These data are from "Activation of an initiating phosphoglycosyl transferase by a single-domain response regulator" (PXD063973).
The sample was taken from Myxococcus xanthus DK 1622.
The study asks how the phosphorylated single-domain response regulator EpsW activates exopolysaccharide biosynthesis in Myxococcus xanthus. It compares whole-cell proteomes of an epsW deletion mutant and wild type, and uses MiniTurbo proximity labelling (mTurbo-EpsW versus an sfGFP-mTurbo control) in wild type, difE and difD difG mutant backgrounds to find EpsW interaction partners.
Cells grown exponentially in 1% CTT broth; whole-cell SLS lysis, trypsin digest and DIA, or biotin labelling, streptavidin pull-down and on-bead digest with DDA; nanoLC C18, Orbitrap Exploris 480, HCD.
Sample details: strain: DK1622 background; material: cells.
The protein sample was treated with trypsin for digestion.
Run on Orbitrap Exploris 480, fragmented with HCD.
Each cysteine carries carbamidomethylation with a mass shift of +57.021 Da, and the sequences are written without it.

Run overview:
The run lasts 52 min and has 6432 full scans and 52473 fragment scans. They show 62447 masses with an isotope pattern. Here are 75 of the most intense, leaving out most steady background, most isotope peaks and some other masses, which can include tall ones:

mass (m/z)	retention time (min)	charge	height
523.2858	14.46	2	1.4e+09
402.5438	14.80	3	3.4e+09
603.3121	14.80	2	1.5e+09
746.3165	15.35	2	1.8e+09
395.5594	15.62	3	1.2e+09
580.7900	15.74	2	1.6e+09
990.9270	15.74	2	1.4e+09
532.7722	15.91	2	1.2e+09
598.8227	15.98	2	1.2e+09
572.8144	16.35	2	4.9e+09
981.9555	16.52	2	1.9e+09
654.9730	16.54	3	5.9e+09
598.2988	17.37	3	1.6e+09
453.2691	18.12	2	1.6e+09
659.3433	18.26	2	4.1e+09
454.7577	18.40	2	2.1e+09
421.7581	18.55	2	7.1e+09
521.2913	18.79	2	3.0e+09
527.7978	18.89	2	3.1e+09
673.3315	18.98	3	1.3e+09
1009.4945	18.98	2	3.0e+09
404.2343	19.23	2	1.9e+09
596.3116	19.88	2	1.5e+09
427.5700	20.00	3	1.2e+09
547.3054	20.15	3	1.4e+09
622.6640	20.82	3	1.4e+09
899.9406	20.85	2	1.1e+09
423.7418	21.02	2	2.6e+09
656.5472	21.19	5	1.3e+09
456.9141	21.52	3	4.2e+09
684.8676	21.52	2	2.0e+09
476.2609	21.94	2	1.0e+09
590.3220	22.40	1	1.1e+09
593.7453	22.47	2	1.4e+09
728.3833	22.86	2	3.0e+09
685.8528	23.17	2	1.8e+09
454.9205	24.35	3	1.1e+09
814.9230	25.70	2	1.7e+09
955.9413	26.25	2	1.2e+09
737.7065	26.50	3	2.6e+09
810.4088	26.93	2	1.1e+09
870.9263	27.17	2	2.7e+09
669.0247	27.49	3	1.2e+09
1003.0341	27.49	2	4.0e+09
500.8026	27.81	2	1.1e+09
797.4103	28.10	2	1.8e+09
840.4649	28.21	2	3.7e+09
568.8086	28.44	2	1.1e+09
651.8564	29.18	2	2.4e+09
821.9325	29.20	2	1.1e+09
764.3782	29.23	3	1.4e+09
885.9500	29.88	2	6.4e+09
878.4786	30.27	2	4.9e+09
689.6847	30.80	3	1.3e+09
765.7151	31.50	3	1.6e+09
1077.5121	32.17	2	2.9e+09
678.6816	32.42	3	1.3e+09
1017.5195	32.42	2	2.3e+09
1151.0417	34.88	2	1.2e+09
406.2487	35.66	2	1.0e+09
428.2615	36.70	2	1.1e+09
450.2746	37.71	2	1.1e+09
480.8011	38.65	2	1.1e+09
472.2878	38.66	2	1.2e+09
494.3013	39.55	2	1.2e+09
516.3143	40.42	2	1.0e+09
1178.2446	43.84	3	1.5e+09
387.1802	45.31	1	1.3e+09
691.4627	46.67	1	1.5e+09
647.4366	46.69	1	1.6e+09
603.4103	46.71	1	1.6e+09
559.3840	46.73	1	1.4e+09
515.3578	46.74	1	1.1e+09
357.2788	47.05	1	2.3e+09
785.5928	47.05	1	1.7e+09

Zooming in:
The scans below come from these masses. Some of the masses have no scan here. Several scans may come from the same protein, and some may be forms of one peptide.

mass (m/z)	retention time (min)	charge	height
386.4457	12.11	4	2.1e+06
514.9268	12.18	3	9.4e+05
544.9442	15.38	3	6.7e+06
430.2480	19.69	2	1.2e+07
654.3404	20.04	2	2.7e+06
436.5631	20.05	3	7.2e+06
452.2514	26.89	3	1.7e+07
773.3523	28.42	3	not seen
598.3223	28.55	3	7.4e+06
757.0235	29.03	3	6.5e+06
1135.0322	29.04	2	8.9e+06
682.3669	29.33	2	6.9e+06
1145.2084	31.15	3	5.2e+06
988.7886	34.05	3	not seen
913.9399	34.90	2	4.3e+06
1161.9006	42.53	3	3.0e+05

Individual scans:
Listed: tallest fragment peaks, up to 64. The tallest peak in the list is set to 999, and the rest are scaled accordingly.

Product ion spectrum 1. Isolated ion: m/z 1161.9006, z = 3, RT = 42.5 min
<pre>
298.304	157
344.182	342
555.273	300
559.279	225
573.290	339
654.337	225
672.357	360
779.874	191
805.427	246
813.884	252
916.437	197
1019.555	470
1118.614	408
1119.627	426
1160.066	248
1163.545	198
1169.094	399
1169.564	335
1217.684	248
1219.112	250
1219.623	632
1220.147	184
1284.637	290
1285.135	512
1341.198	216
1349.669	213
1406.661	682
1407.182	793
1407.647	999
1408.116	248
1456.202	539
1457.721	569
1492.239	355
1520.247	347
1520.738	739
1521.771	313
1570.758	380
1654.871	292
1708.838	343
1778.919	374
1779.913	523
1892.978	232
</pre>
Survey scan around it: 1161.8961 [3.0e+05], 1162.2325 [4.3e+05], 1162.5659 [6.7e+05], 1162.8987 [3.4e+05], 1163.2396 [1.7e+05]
Possible sequences:
* TEITGAVDEMTSEDLIAEETMVVTLSHTGYIK | very likely
From: DNA gyrase subunit A (gyrA, Q1DE91)
Ion assignments: b(3) (344.182), b(6)-H2O (555.273), b(6) (573.290), b(7)-H2O (654.337), b(7) (672.357), y(7) (805.427), b(9) (916.437), y(9) (1019.555), y(10) (1118.614), y(10) 13C (1119.627), y(21)-NH3 2+ (1160.066), y(11) (1217.684), y(22) 2+ (1219.112), y(22) 2+ 13C (1219.623), y(23) 2+ (1284.637), y(23) 2+ 13C (1285.135), y(25) 2+ (1406.661), y(26) 2+ (1456.202), y(28) 2+ (1520.247), y(28) 2+ 13C (1520.738), y(29) 2+ (1570.758), y(16) (1778.919), y(16) 13C (1779.913)

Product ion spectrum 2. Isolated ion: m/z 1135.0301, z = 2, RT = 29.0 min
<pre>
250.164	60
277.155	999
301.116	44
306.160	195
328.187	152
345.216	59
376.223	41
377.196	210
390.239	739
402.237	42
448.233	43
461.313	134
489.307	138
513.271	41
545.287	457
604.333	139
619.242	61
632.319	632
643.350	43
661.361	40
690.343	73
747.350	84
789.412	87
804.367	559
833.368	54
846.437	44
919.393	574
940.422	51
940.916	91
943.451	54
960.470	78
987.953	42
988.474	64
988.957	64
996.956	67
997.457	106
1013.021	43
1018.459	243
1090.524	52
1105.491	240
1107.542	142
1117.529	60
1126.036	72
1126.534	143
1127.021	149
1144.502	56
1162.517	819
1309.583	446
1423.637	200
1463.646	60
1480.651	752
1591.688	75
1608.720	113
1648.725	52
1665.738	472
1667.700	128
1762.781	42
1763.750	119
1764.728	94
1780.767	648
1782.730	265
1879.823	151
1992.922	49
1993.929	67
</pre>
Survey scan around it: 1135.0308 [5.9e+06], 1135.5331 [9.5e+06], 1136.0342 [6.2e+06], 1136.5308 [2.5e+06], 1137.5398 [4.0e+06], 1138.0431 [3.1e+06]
Possible sequences:
* YLLVDGQGNFGSVDGDSPAAMR | near certain
From: DNA gyrase subunit A (gyrA, Q1DE91)
Ion assignments: b(2) (277.155), int. DGQ (301.116), y(2) (306.160), int. LVD (328.187), y(3) (377.196), b(3) (390.239), y(4) (448.233), a(4) (461.313), b(4) (489.307), y(5) (545.287), b(5) (604.333), y(6) (632.319), b(6)-H2O (643.350), b(6) (661.361), y(7) (747.350), b(7) (789.412), y(8) (804.367), y(17) 2+ (833.368), b(8) (846.437), y(9) (919.393), y(19) 2+ (940.422), y(19) 2+ 13C (940.916), b(9)-NH3 (943.451), b(9) (960.470), y(20)-H2O 2+ (987.953), y(20) 2+ (996.956), y(20) 2+ 13C (997.457), y(10) (1018.459), b(10)-NH3 (1090.524), y(11) (1105.491), b(10) (1107.542), prec-H2O 2+ (1126.036), prec-H2O 2+ 13C (1126.534), y(12)-H2O (1144.502), y(12) (1162.517), y(13) (1309.583), y(14) (1423.637), y(15) (1480.651), y(16)-NH3 (1591.688), y(16) (1608.720), y(17) (1665.738), y(18) (1780.767), y(19) (1879.823), y(20) (1992.922), y(20) 13C (1993.929)

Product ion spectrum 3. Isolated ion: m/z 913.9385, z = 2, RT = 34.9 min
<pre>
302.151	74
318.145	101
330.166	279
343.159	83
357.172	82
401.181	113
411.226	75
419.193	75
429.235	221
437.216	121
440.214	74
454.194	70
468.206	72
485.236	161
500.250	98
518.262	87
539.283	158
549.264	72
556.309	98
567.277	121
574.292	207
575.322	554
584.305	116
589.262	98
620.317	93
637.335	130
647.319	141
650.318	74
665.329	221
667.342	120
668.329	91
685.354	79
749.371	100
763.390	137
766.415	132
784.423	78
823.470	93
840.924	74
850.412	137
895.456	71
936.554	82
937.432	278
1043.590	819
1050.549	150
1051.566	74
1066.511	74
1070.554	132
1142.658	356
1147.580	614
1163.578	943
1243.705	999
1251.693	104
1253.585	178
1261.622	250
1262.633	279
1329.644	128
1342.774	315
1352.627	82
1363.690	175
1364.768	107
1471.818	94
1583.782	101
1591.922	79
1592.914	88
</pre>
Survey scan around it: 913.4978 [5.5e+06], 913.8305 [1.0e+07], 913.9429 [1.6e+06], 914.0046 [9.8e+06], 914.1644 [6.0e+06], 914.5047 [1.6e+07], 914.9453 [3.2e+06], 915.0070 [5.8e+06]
Possible sequences:
* DDAPVCVTDIVFYAGGK | toss-up
From: Discoidin domain-containing protein (MXAN_4911, Q1D2Q5), if the peptide is right
Ion assignments: y(12) 2+ (665.329), y(14) 2+ (763.390), y(10) (1070.554), y(12) (1329.644)
Probably mixed in: GALNEVTVEPPVLAYVR, 2+, precursor 914.00. Ions: b(5) (485.236), b(6) (584.305), b(7) (685.354), b(8) (784.423), y(9) (1043.590), y(10) (1142.658), y(11) (1243.705), y(12) (1342.774), y(13) (1471.818)

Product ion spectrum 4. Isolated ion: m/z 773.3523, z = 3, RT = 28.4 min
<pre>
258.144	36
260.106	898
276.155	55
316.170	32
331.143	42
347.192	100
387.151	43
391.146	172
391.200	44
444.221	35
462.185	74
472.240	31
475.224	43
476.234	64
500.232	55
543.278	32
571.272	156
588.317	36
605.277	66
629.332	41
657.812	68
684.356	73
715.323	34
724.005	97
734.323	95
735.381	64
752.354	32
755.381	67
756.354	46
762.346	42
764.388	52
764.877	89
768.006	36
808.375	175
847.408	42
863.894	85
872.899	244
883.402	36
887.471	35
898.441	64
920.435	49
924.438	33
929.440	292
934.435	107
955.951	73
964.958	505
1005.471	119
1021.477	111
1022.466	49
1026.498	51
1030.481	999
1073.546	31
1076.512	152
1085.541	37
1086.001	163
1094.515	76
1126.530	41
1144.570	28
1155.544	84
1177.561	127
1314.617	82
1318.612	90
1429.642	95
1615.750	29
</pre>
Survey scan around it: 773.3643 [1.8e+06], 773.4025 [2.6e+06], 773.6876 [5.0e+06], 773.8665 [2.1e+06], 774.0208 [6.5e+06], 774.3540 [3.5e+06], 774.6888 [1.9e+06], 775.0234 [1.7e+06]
Possible sequences: no confident match
Seems to contain ions of: NLYEQYFLGNER, 2+, precursor 773.37. Ions: b(3) (391.200), y(4) (475.224), y(6) (735.381), y(7) (898.441), y(8) (1026.498), y(9) (1155.544), y(10) (1318.612)

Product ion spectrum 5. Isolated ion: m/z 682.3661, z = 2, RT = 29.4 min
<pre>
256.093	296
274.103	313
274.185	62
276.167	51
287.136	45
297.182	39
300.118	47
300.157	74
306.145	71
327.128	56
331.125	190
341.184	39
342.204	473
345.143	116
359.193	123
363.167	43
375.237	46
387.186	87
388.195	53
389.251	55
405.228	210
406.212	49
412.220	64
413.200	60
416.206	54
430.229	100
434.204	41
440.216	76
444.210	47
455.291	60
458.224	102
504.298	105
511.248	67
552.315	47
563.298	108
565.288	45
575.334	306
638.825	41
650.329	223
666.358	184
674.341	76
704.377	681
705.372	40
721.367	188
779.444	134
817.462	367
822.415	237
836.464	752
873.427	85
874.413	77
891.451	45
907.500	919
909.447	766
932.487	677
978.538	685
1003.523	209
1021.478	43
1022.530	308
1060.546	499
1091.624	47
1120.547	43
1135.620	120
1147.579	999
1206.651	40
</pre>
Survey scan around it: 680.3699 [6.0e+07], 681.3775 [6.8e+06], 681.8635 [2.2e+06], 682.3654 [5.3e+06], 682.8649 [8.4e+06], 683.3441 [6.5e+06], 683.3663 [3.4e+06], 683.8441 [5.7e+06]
Possible sequences:
* DILLSTASGMSIR | near certain
From: DNA gyrase subunit A (gyrA, Q1DE91)
Ion assignments: b(3) (342.204), y(3) (375.237), b(4) (455.291), y(5) (563.298), y(6) (650.329), y(7) (721.367), y(8) (822.415), y(9) (909.447), y(10) (1022.530), y(11) (1135.620)
Probably mixed in: AFSGADIEAVMVR, 2+, precursor 683.34. Ions: b(3) (306.145), b(4) (363.167), y(3) (405.228), b(5) (434.204), y(4) (504.298), y(5) (575.334), y(6) (704.377), y(7) (817.462), y(8) (932.487), y(9) (1003.523), y(10) (1060.546), y(11) (1147.579)

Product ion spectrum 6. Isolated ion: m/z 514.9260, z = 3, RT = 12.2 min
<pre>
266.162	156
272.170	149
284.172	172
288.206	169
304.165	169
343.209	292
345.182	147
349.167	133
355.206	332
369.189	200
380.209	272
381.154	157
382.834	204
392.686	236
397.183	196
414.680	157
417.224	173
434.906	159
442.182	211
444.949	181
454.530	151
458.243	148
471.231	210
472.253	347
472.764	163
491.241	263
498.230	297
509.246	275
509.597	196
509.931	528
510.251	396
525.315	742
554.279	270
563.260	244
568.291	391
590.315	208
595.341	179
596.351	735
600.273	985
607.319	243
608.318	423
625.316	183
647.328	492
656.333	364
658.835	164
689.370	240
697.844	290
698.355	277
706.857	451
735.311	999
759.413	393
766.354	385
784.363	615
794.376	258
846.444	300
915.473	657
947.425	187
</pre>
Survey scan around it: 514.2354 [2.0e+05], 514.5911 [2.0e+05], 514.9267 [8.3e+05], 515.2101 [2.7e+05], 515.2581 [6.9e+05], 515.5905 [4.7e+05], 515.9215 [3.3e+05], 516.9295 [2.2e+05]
Possible sequences:
* ARNEEPSYAGLAHK | near certain
From: DNA gyrase subunit A (gyrA, Q1DE91)
Ion assignments: y(2)-H2O (266.162), y(2) (284.172), b(6) 2+ (349.167), y(3) (355.206), y(7) 2+ (380.209), b(7) 2+ (392.686), b(4) (471.231), y(9) 2+ (472.253), prec-NH3 3+ (509.246), y(5) (525.315), y(6) (596.351), b(5) (600.273), y(7) (759.413), b(7)-H2O (766.354), b(7) (784.363), y(8) (846.444), b(8) (947.425)

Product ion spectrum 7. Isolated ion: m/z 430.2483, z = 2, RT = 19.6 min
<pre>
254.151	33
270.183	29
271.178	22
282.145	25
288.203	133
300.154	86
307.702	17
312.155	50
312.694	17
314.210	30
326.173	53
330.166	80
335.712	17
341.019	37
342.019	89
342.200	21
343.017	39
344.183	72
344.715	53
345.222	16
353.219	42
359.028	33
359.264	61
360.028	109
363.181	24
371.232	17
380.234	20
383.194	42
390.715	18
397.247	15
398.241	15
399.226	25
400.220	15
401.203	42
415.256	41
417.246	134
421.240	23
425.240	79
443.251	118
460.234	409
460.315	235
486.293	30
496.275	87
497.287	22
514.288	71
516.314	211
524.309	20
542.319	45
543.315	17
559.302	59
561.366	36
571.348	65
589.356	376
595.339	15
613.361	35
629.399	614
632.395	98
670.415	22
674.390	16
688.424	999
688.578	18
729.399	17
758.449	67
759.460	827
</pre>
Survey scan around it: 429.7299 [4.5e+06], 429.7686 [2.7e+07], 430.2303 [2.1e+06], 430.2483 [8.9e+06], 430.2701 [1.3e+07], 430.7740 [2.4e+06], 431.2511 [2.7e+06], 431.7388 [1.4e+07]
Possible sequences:
* TELVEIR | near certain
From: DNA gyrase subunit A (gyrA, Q1DE91)
Ion assignments: y(2)-NH3 (271.178), y(2) (288.203), b(3)-H2O (326.173), int. ELV (342.200), b(3) (344.183), y(3)-NH3 (400.220), a(4) (415.256), y(3) (417.246), prec-H2O 2+ (421.240), b(4)-H2O (425.240), b(4) (443.251), y(4) (516.314), y(5) (629.399), y(6) (758.449)
Probably mixed in: VAVETLVK, 2+, precursor 429.77. Ions: b(3) (270.183), y(3) (359.264), b(4) (399.226), y(4) (460.315), y(5) (589.356), b(6) (613.361), y(6) (688.424), y(7) (759.460)

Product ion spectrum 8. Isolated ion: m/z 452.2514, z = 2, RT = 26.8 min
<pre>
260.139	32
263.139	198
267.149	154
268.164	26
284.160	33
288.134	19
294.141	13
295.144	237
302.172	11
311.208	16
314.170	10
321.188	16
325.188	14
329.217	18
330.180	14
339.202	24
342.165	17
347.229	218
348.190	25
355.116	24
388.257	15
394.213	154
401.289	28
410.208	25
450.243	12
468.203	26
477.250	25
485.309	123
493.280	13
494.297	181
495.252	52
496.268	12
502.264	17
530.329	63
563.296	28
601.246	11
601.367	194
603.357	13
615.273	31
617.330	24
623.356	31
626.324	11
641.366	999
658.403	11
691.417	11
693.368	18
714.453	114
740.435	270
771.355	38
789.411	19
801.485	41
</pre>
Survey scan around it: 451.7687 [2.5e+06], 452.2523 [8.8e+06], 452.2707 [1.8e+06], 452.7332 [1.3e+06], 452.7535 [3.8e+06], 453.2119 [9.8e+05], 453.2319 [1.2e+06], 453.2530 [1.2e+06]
Possible sequences:
* YVFFVTK | near certain
From: DNA gyrase subunit A (gyrA, Q1DE91)
Ion assignments: b(2) (263.139), int. FF-CO (267.149), int. FF (295.144), y(5) 2+ (321.188), y(3)-H2O (329.217), int. FVT-H2O (330.180), y(3) (347.229), int. FVT (348.190), int. VFF (394.213), b(3) (410.208), int. VFFV (493.280), y(4) (494.297), y(5)-H2O (623.356), y(5) (641.366), y(6) (740.435)
Probably mixed in: TSLAELIR, 2+, precursor 451.77. Ions: b(3) (302.172), y(3) (401.289), y(4) (530.329), y(5) (601.367), y(6) (714.453), y(7) (801.485)

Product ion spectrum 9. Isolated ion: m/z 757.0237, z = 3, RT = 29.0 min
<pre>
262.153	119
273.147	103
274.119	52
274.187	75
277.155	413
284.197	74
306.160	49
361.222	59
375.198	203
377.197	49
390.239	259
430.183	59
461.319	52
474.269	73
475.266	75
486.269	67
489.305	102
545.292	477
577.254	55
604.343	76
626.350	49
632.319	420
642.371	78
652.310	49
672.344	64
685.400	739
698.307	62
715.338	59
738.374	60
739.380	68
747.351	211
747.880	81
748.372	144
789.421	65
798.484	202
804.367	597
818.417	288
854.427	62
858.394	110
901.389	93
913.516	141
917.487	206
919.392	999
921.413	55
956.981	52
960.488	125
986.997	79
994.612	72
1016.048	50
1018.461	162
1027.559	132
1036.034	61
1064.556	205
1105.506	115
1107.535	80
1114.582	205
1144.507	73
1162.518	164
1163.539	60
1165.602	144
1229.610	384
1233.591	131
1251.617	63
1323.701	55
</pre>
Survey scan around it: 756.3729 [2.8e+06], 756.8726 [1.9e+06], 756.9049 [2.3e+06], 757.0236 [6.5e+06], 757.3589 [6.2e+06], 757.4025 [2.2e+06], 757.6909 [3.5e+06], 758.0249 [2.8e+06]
Same neutral mass as scan 2, in a different charge state and at about the same time. Shared peaks include scan 2's y(5), y(6), y(7), y(8), y(9), y(10), y(11) and y(12).
Possible sequences:
* YLLVDGQGNFGSVDGDSPAAMR | near certain
From: DNA gyrase subunit A (gyrA, Q1DE91)
Ion assignments: y(5) 2+ (273.147), b(2) (277.155), y(2) (306.160), y(3) (377.197), b(3) (390.239), b(4) (489.305), y(5) (545.292), b(5) (604.343), y(6) (632.319), y(7) (747.351), b(7) (789.421), y(8) (804.367), y(9)-H2O (901.389), y(9) (919.392), b(9) (960.488), y(10) (1018.461), y(11) (1105.506), b(10) (1107.535), y(12)-H2O (1144.507), y(12) (1162.518), b(12)-H2O (1233.591), b(12) (1251.617)
Probably mixed in: GMGTTFVCLAVGGNK, 2+, precursor 756.37. Ions: y(4) (375.198), y(5) (474.269), y(8) (818.417), y(9) (917.487), y(10) (1064.556), y(11) (1165.602)

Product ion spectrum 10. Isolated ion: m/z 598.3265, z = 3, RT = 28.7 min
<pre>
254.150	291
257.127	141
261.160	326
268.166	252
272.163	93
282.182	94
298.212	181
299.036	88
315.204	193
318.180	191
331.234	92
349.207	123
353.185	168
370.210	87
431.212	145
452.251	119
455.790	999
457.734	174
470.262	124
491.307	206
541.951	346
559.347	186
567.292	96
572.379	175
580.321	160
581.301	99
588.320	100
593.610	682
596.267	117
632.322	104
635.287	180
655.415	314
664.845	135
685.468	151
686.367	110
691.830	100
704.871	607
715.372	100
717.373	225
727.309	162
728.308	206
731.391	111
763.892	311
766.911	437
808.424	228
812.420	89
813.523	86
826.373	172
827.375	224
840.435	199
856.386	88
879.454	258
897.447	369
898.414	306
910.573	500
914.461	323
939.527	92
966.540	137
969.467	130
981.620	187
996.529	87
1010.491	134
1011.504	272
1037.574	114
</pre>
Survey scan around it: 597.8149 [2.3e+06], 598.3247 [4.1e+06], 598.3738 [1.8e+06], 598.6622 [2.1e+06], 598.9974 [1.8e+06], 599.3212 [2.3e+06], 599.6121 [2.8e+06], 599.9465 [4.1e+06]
Possible sequences:
* LFVASTHAYLMPITTK | very likely
From: DNA gyrase subunit A (gyrA, Q1DE91)
Ion assignments: b(2) (261.160), y(3) (349.207), y(5) (559.347), y(13) 2+ (717.373), y(14) 2+ (766.911), y(15) 2+ (840.435), y(8) (966.540), y(9) (1037.574)
Probably mixed in: AILAVMEEYR, 2+, precursor 597.81. Ions: b(3) (298.212), y(4) (596.267), y(5) (727.309), y(6) (826.373)

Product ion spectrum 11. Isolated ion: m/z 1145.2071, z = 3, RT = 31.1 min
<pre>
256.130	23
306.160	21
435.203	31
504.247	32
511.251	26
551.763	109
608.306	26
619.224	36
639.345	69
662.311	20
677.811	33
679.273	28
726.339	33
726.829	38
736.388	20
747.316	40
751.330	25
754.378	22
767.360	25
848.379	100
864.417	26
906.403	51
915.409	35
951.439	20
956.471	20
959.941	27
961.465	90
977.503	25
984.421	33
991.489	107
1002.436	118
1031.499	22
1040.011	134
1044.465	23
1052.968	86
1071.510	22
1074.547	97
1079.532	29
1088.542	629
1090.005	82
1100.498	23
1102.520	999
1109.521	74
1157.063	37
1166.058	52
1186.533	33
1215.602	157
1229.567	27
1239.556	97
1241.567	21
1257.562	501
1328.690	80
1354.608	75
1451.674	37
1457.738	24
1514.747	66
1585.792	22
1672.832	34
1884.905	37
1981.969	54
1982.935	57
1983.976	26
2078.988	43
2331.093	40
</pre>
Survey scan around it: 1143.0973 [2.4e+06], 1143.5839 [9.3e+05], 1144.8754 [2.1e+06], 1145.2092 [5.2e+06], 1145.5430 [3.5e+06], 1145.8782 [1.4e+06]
Possible sequences:
* ADDTTDKPASPSAPPPPDSAGELIPVNIEDEMR at M+1 | near certain
From: DNA gyrase subunit A (gyrA, Q1DE91)
Ion assignments: int. PAS (256.130), y(2) (306.160), y(3) (435.203), int. PPPPD (504.247), int. PASPSA (511.251), y(9) 2+ (551.763), y(10) 2+ (608.306), b(6) (619.224), b(14) 2+ (677.811), y(5) (679.273), b(15) 2+ (726.339), b(7) (747.316), y(7) (906.403), b(9) (915.409), b(20)-NH3 2+ (951.439), b(20) 2+ (959.941), b(10)-H2O (984.421), y(18) 2+ (991.489), b(10) (1002.436), y(19)-NH3 2+ (1031.499), y(19) 2+ (1040.011), b(22)-NH3 2+ (1044.465), b(22) 2+ (1052.968), y(20)-H2O 2+ (1079.532), y(20) 2+ (1088.542), b(23)-H2O 2+ (1100.498), y(9) (1102.520), b(23) 2+ (1109.521), b(24)-H2O 2+ (1157.063), b(24) 2+ (1166.058), b(12) (1186.533), y(10) (1215.602), a(13) (1229.567), b(13)-H2O (1239.556), b(13) (1257.562), y(11) (1328.690), b(14) (1354.608), b(15) (1451.674), y(12) (1457.738), y(13) (1514.747), y(14) (1585.792), y(15) (1672.832), y(17) (1884.905), y(18) (1981.969), y(19) (2078.988), b(24) (2331.093)

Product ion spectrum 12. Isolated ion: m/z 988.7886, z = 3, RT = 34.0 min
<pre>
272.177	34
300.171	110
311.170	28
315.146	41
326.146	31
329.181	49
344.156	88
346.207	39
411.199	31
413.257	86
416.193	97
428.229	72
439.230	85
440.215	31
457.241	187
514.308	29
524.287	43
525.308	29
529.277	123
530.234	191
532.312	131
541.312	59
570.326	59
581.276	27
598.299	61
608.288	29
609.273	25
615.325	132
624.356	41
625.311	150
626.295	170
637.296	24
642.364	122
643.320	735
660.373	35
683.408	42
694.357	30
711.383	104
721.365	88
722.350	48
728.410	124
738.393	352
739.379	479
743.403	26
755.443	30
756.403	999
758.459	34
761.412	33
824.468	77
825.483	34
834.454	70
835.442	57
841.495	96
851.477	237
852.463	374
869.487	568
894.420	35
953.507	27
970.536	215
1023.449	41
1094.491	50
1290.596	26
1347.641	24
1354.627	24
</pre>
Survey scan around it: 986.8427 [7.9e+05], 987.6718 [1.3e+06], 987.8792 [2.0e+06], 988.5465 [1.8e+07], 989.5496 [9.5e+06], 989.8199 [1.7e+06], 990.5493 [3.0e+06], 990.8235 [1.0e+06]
Possible sequences:
* GDSEGTRPPDASLAFDGPVAEAWGEEFR at M+1 | likely
From: Discoidin domain-containing protein (MXAN_4911, Q1D2Q5), if the peptide is right
Ion assignments: y(5) (637.296), y(7) (894.420), y(8) (1023.449), y(9) (1094.491), y(11) (1290.596), y(12) (1347.641), b(14) (1354.627)

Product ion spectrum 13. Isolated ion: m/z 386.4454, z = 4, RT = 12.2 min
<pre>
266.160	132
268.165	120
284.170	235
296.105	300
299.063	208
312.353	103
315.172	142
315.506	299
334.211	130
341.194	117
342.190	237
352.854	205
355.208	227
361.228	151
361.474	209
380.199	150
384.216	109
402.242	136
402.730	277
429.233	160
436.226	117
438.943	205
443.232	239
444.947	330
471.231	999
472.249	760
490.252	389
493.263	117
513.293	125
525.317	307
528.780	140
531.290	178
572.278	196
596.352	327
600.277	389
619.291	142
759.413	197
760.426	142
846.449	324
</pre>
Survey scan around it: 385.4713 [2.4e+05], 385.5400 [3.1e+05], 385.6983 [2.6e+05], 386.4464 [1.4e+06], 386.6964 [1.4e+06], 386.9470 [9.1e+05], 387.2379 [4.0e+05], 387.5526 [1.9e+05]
Same neutral mass as scan 6, at another charge and at about the same time. Shared peaks include scan 6's b(5), y(2), y(3), y(5), y(6), y(7), y(8) and y(9) 2+.
Possible sequences:
* ARNEEPSYAGLAHK | near certain
From: DNA gyrase subunit A (gyrA, Q1DE91)
Ion assignments: y(2)-H2O (266.160), y(2) (284.170), y(9) 3+ (315.172), b(3) (342.190), y(3) (355.208), b(4) (471.231), y(9) 2+ (472.249), y(5) (525.317), a(5) (572.278), y(6) (596.352), b(5) (600.277), y(7) (759.413), y(8) (846.449)

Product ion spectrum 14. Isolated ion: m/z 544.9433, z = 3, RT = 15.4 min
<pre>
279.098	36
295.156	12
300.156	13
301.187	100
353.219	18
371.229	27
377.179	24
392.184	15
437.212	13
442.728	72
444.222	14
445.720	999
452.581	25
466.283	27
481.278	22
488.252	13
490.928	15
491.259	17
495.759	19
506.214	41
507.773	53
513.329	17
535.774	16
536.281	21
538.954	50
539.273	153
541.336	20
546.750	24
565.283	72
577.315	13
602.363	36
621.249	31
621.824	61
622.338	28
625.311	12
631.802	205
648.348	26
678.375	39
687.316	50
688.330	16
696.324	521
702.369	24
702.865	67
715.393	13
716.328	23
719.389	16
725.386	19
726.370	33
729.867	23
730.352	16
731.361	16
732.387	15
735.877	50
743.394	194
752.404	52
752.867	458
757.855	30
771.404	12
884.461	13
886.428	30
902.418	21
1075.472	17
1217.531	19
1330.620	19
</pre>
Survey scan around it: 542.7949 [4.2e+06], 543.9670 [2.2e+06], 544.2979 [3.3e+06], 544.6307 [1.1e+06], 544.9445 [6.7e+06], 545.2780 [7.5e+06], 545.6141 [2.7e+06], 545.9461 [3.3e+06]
Possible sequences:
* KLEGISDIRDESDR | near certain
From: DNA gyrase subunit A (gyrA, Q1DE91)
Ion assignments: int. LEG (300.156), b(3)-H2O (353.219), b(3) (371.229), y(3) (377.179), y(7) 2+ (445.720), prec-NH3 3+ (539.273), b(5) (541.336), y(9) 2+ (546.750), y(5) (621.249), y(11) 2+ (631.802), y(12)-H2O 2+ (687.316), y(12) 2+ (696.324), b(7)-H2O (725.386), b(7)-NH3 (726.370), b(7) (743.394), y(13) 2+ (752.867), y(9)-NH3 (1075.472)

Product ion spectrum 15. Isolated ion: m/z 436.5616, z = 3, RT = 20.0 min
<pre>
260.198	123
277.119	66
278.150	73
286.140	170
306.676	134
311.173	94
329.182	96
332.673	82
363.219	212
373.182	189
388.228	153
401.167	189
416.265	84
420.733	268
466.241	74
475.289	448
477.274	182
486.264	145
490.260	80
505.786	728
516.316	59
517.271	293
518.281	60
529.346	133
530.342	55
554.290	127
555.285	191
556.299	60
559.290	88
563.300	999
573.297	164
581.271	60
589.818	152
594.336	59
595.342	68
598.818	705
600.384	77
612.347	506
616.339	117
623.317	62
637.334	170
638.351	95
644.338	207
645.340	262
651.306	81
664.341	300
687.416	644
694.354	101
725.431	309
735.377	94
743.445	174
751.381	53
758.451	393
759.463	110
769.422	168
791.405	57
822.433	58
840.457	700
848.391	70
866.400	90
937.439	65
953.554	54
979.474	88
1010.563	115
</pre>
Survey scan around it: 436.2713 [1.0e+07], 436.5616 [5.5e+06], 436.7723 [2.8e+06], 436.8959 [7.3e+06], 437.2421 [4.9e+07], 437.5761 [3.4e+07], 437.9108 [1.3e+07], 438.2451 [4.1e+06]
Possible sequences:
* RTDLSAFENVR | near certain
From: DNA gyrase subunit A (gyrA, Q1DE91)
Ion assignments: b(5)-H2O 2+ (278.150), y(5) 2+ (332.673), b(3) (373.182), y(3) (388.228), b(4) (486.264), y(4) (517.271), b(5)-H2O (555.285), b(5) (573.297), a(6) (616.339), b(6) (644.338), y(5) (664.341), y(6) (735.377), b(7) (791.405)
Probably mixed in: LADGLDLHSQIK, 3+, precursor 437.24. Ions: y(2) (260.198), y(4) (475.289), y(5) (612.347), y(6) (725.431), y(7) (840.457), y(9) (1010.563)

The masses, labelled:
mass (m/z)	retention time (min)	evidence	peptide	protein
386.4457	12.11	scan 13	ARNEEPSYAGLAHK	gyrA
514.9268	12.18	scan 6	ARNEEPSYAGLAHK	gyrA
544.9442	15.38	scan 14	KLEGISDIRDESDR	gyrA
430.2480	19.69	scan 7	TELVEIR	gyrA
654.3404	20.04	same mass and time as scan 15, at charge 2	RTDLSAFENVR	gyrA
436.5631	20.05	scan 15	RTDLSAFENVR	gyrA
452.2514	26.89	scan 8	YVFFVTK	gyrA
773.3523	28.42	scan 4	unlabelled	-
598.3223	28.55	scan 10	LFVASTHAYLMPITTK	gyrA
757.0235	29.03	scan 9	YLLVDGQGNFGSVDGDSPAAMR	gyrA
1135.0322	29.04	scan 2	YLLVDGQGNFGSVDGDSPAAMR	gyrA
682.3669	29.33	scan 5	DILLSTASGMSIR	gyrA
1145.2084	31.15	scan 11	ADDTTDKPASPSAPPPPDSAGELIPVNIEDEMR at M+1	gyrA
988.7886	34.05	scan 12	GDSEGTRPPDASLAFDGPVAEAWGEEFR at M+1 (uncertain)	Discoidin domain-containing protein (Q1D2Q5), if the peptide is right
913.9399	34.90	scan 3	DDAPVCVTDIVFYAGGK (uncertain)	Discoidin domain-containing protein (Q1D2Q5), if the peptide is right
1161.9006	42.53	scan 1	TEITGAVDEMTSEDLIAEETMVVTLSHTGYIK	gyrA

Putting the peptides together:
- Scans 1, 2, 5, 6, 7, 8, 9, 10, 11, 13, 14 and 15: 10 peptides of DNA gyrase subunit A (gyrA, Q1DE91). These scans cover residues 2-34, 116-137, 301-314, 462-475, 535-541, 550-581, 612-627, 676-682, 688-698 and 724-736 of its 942 residues.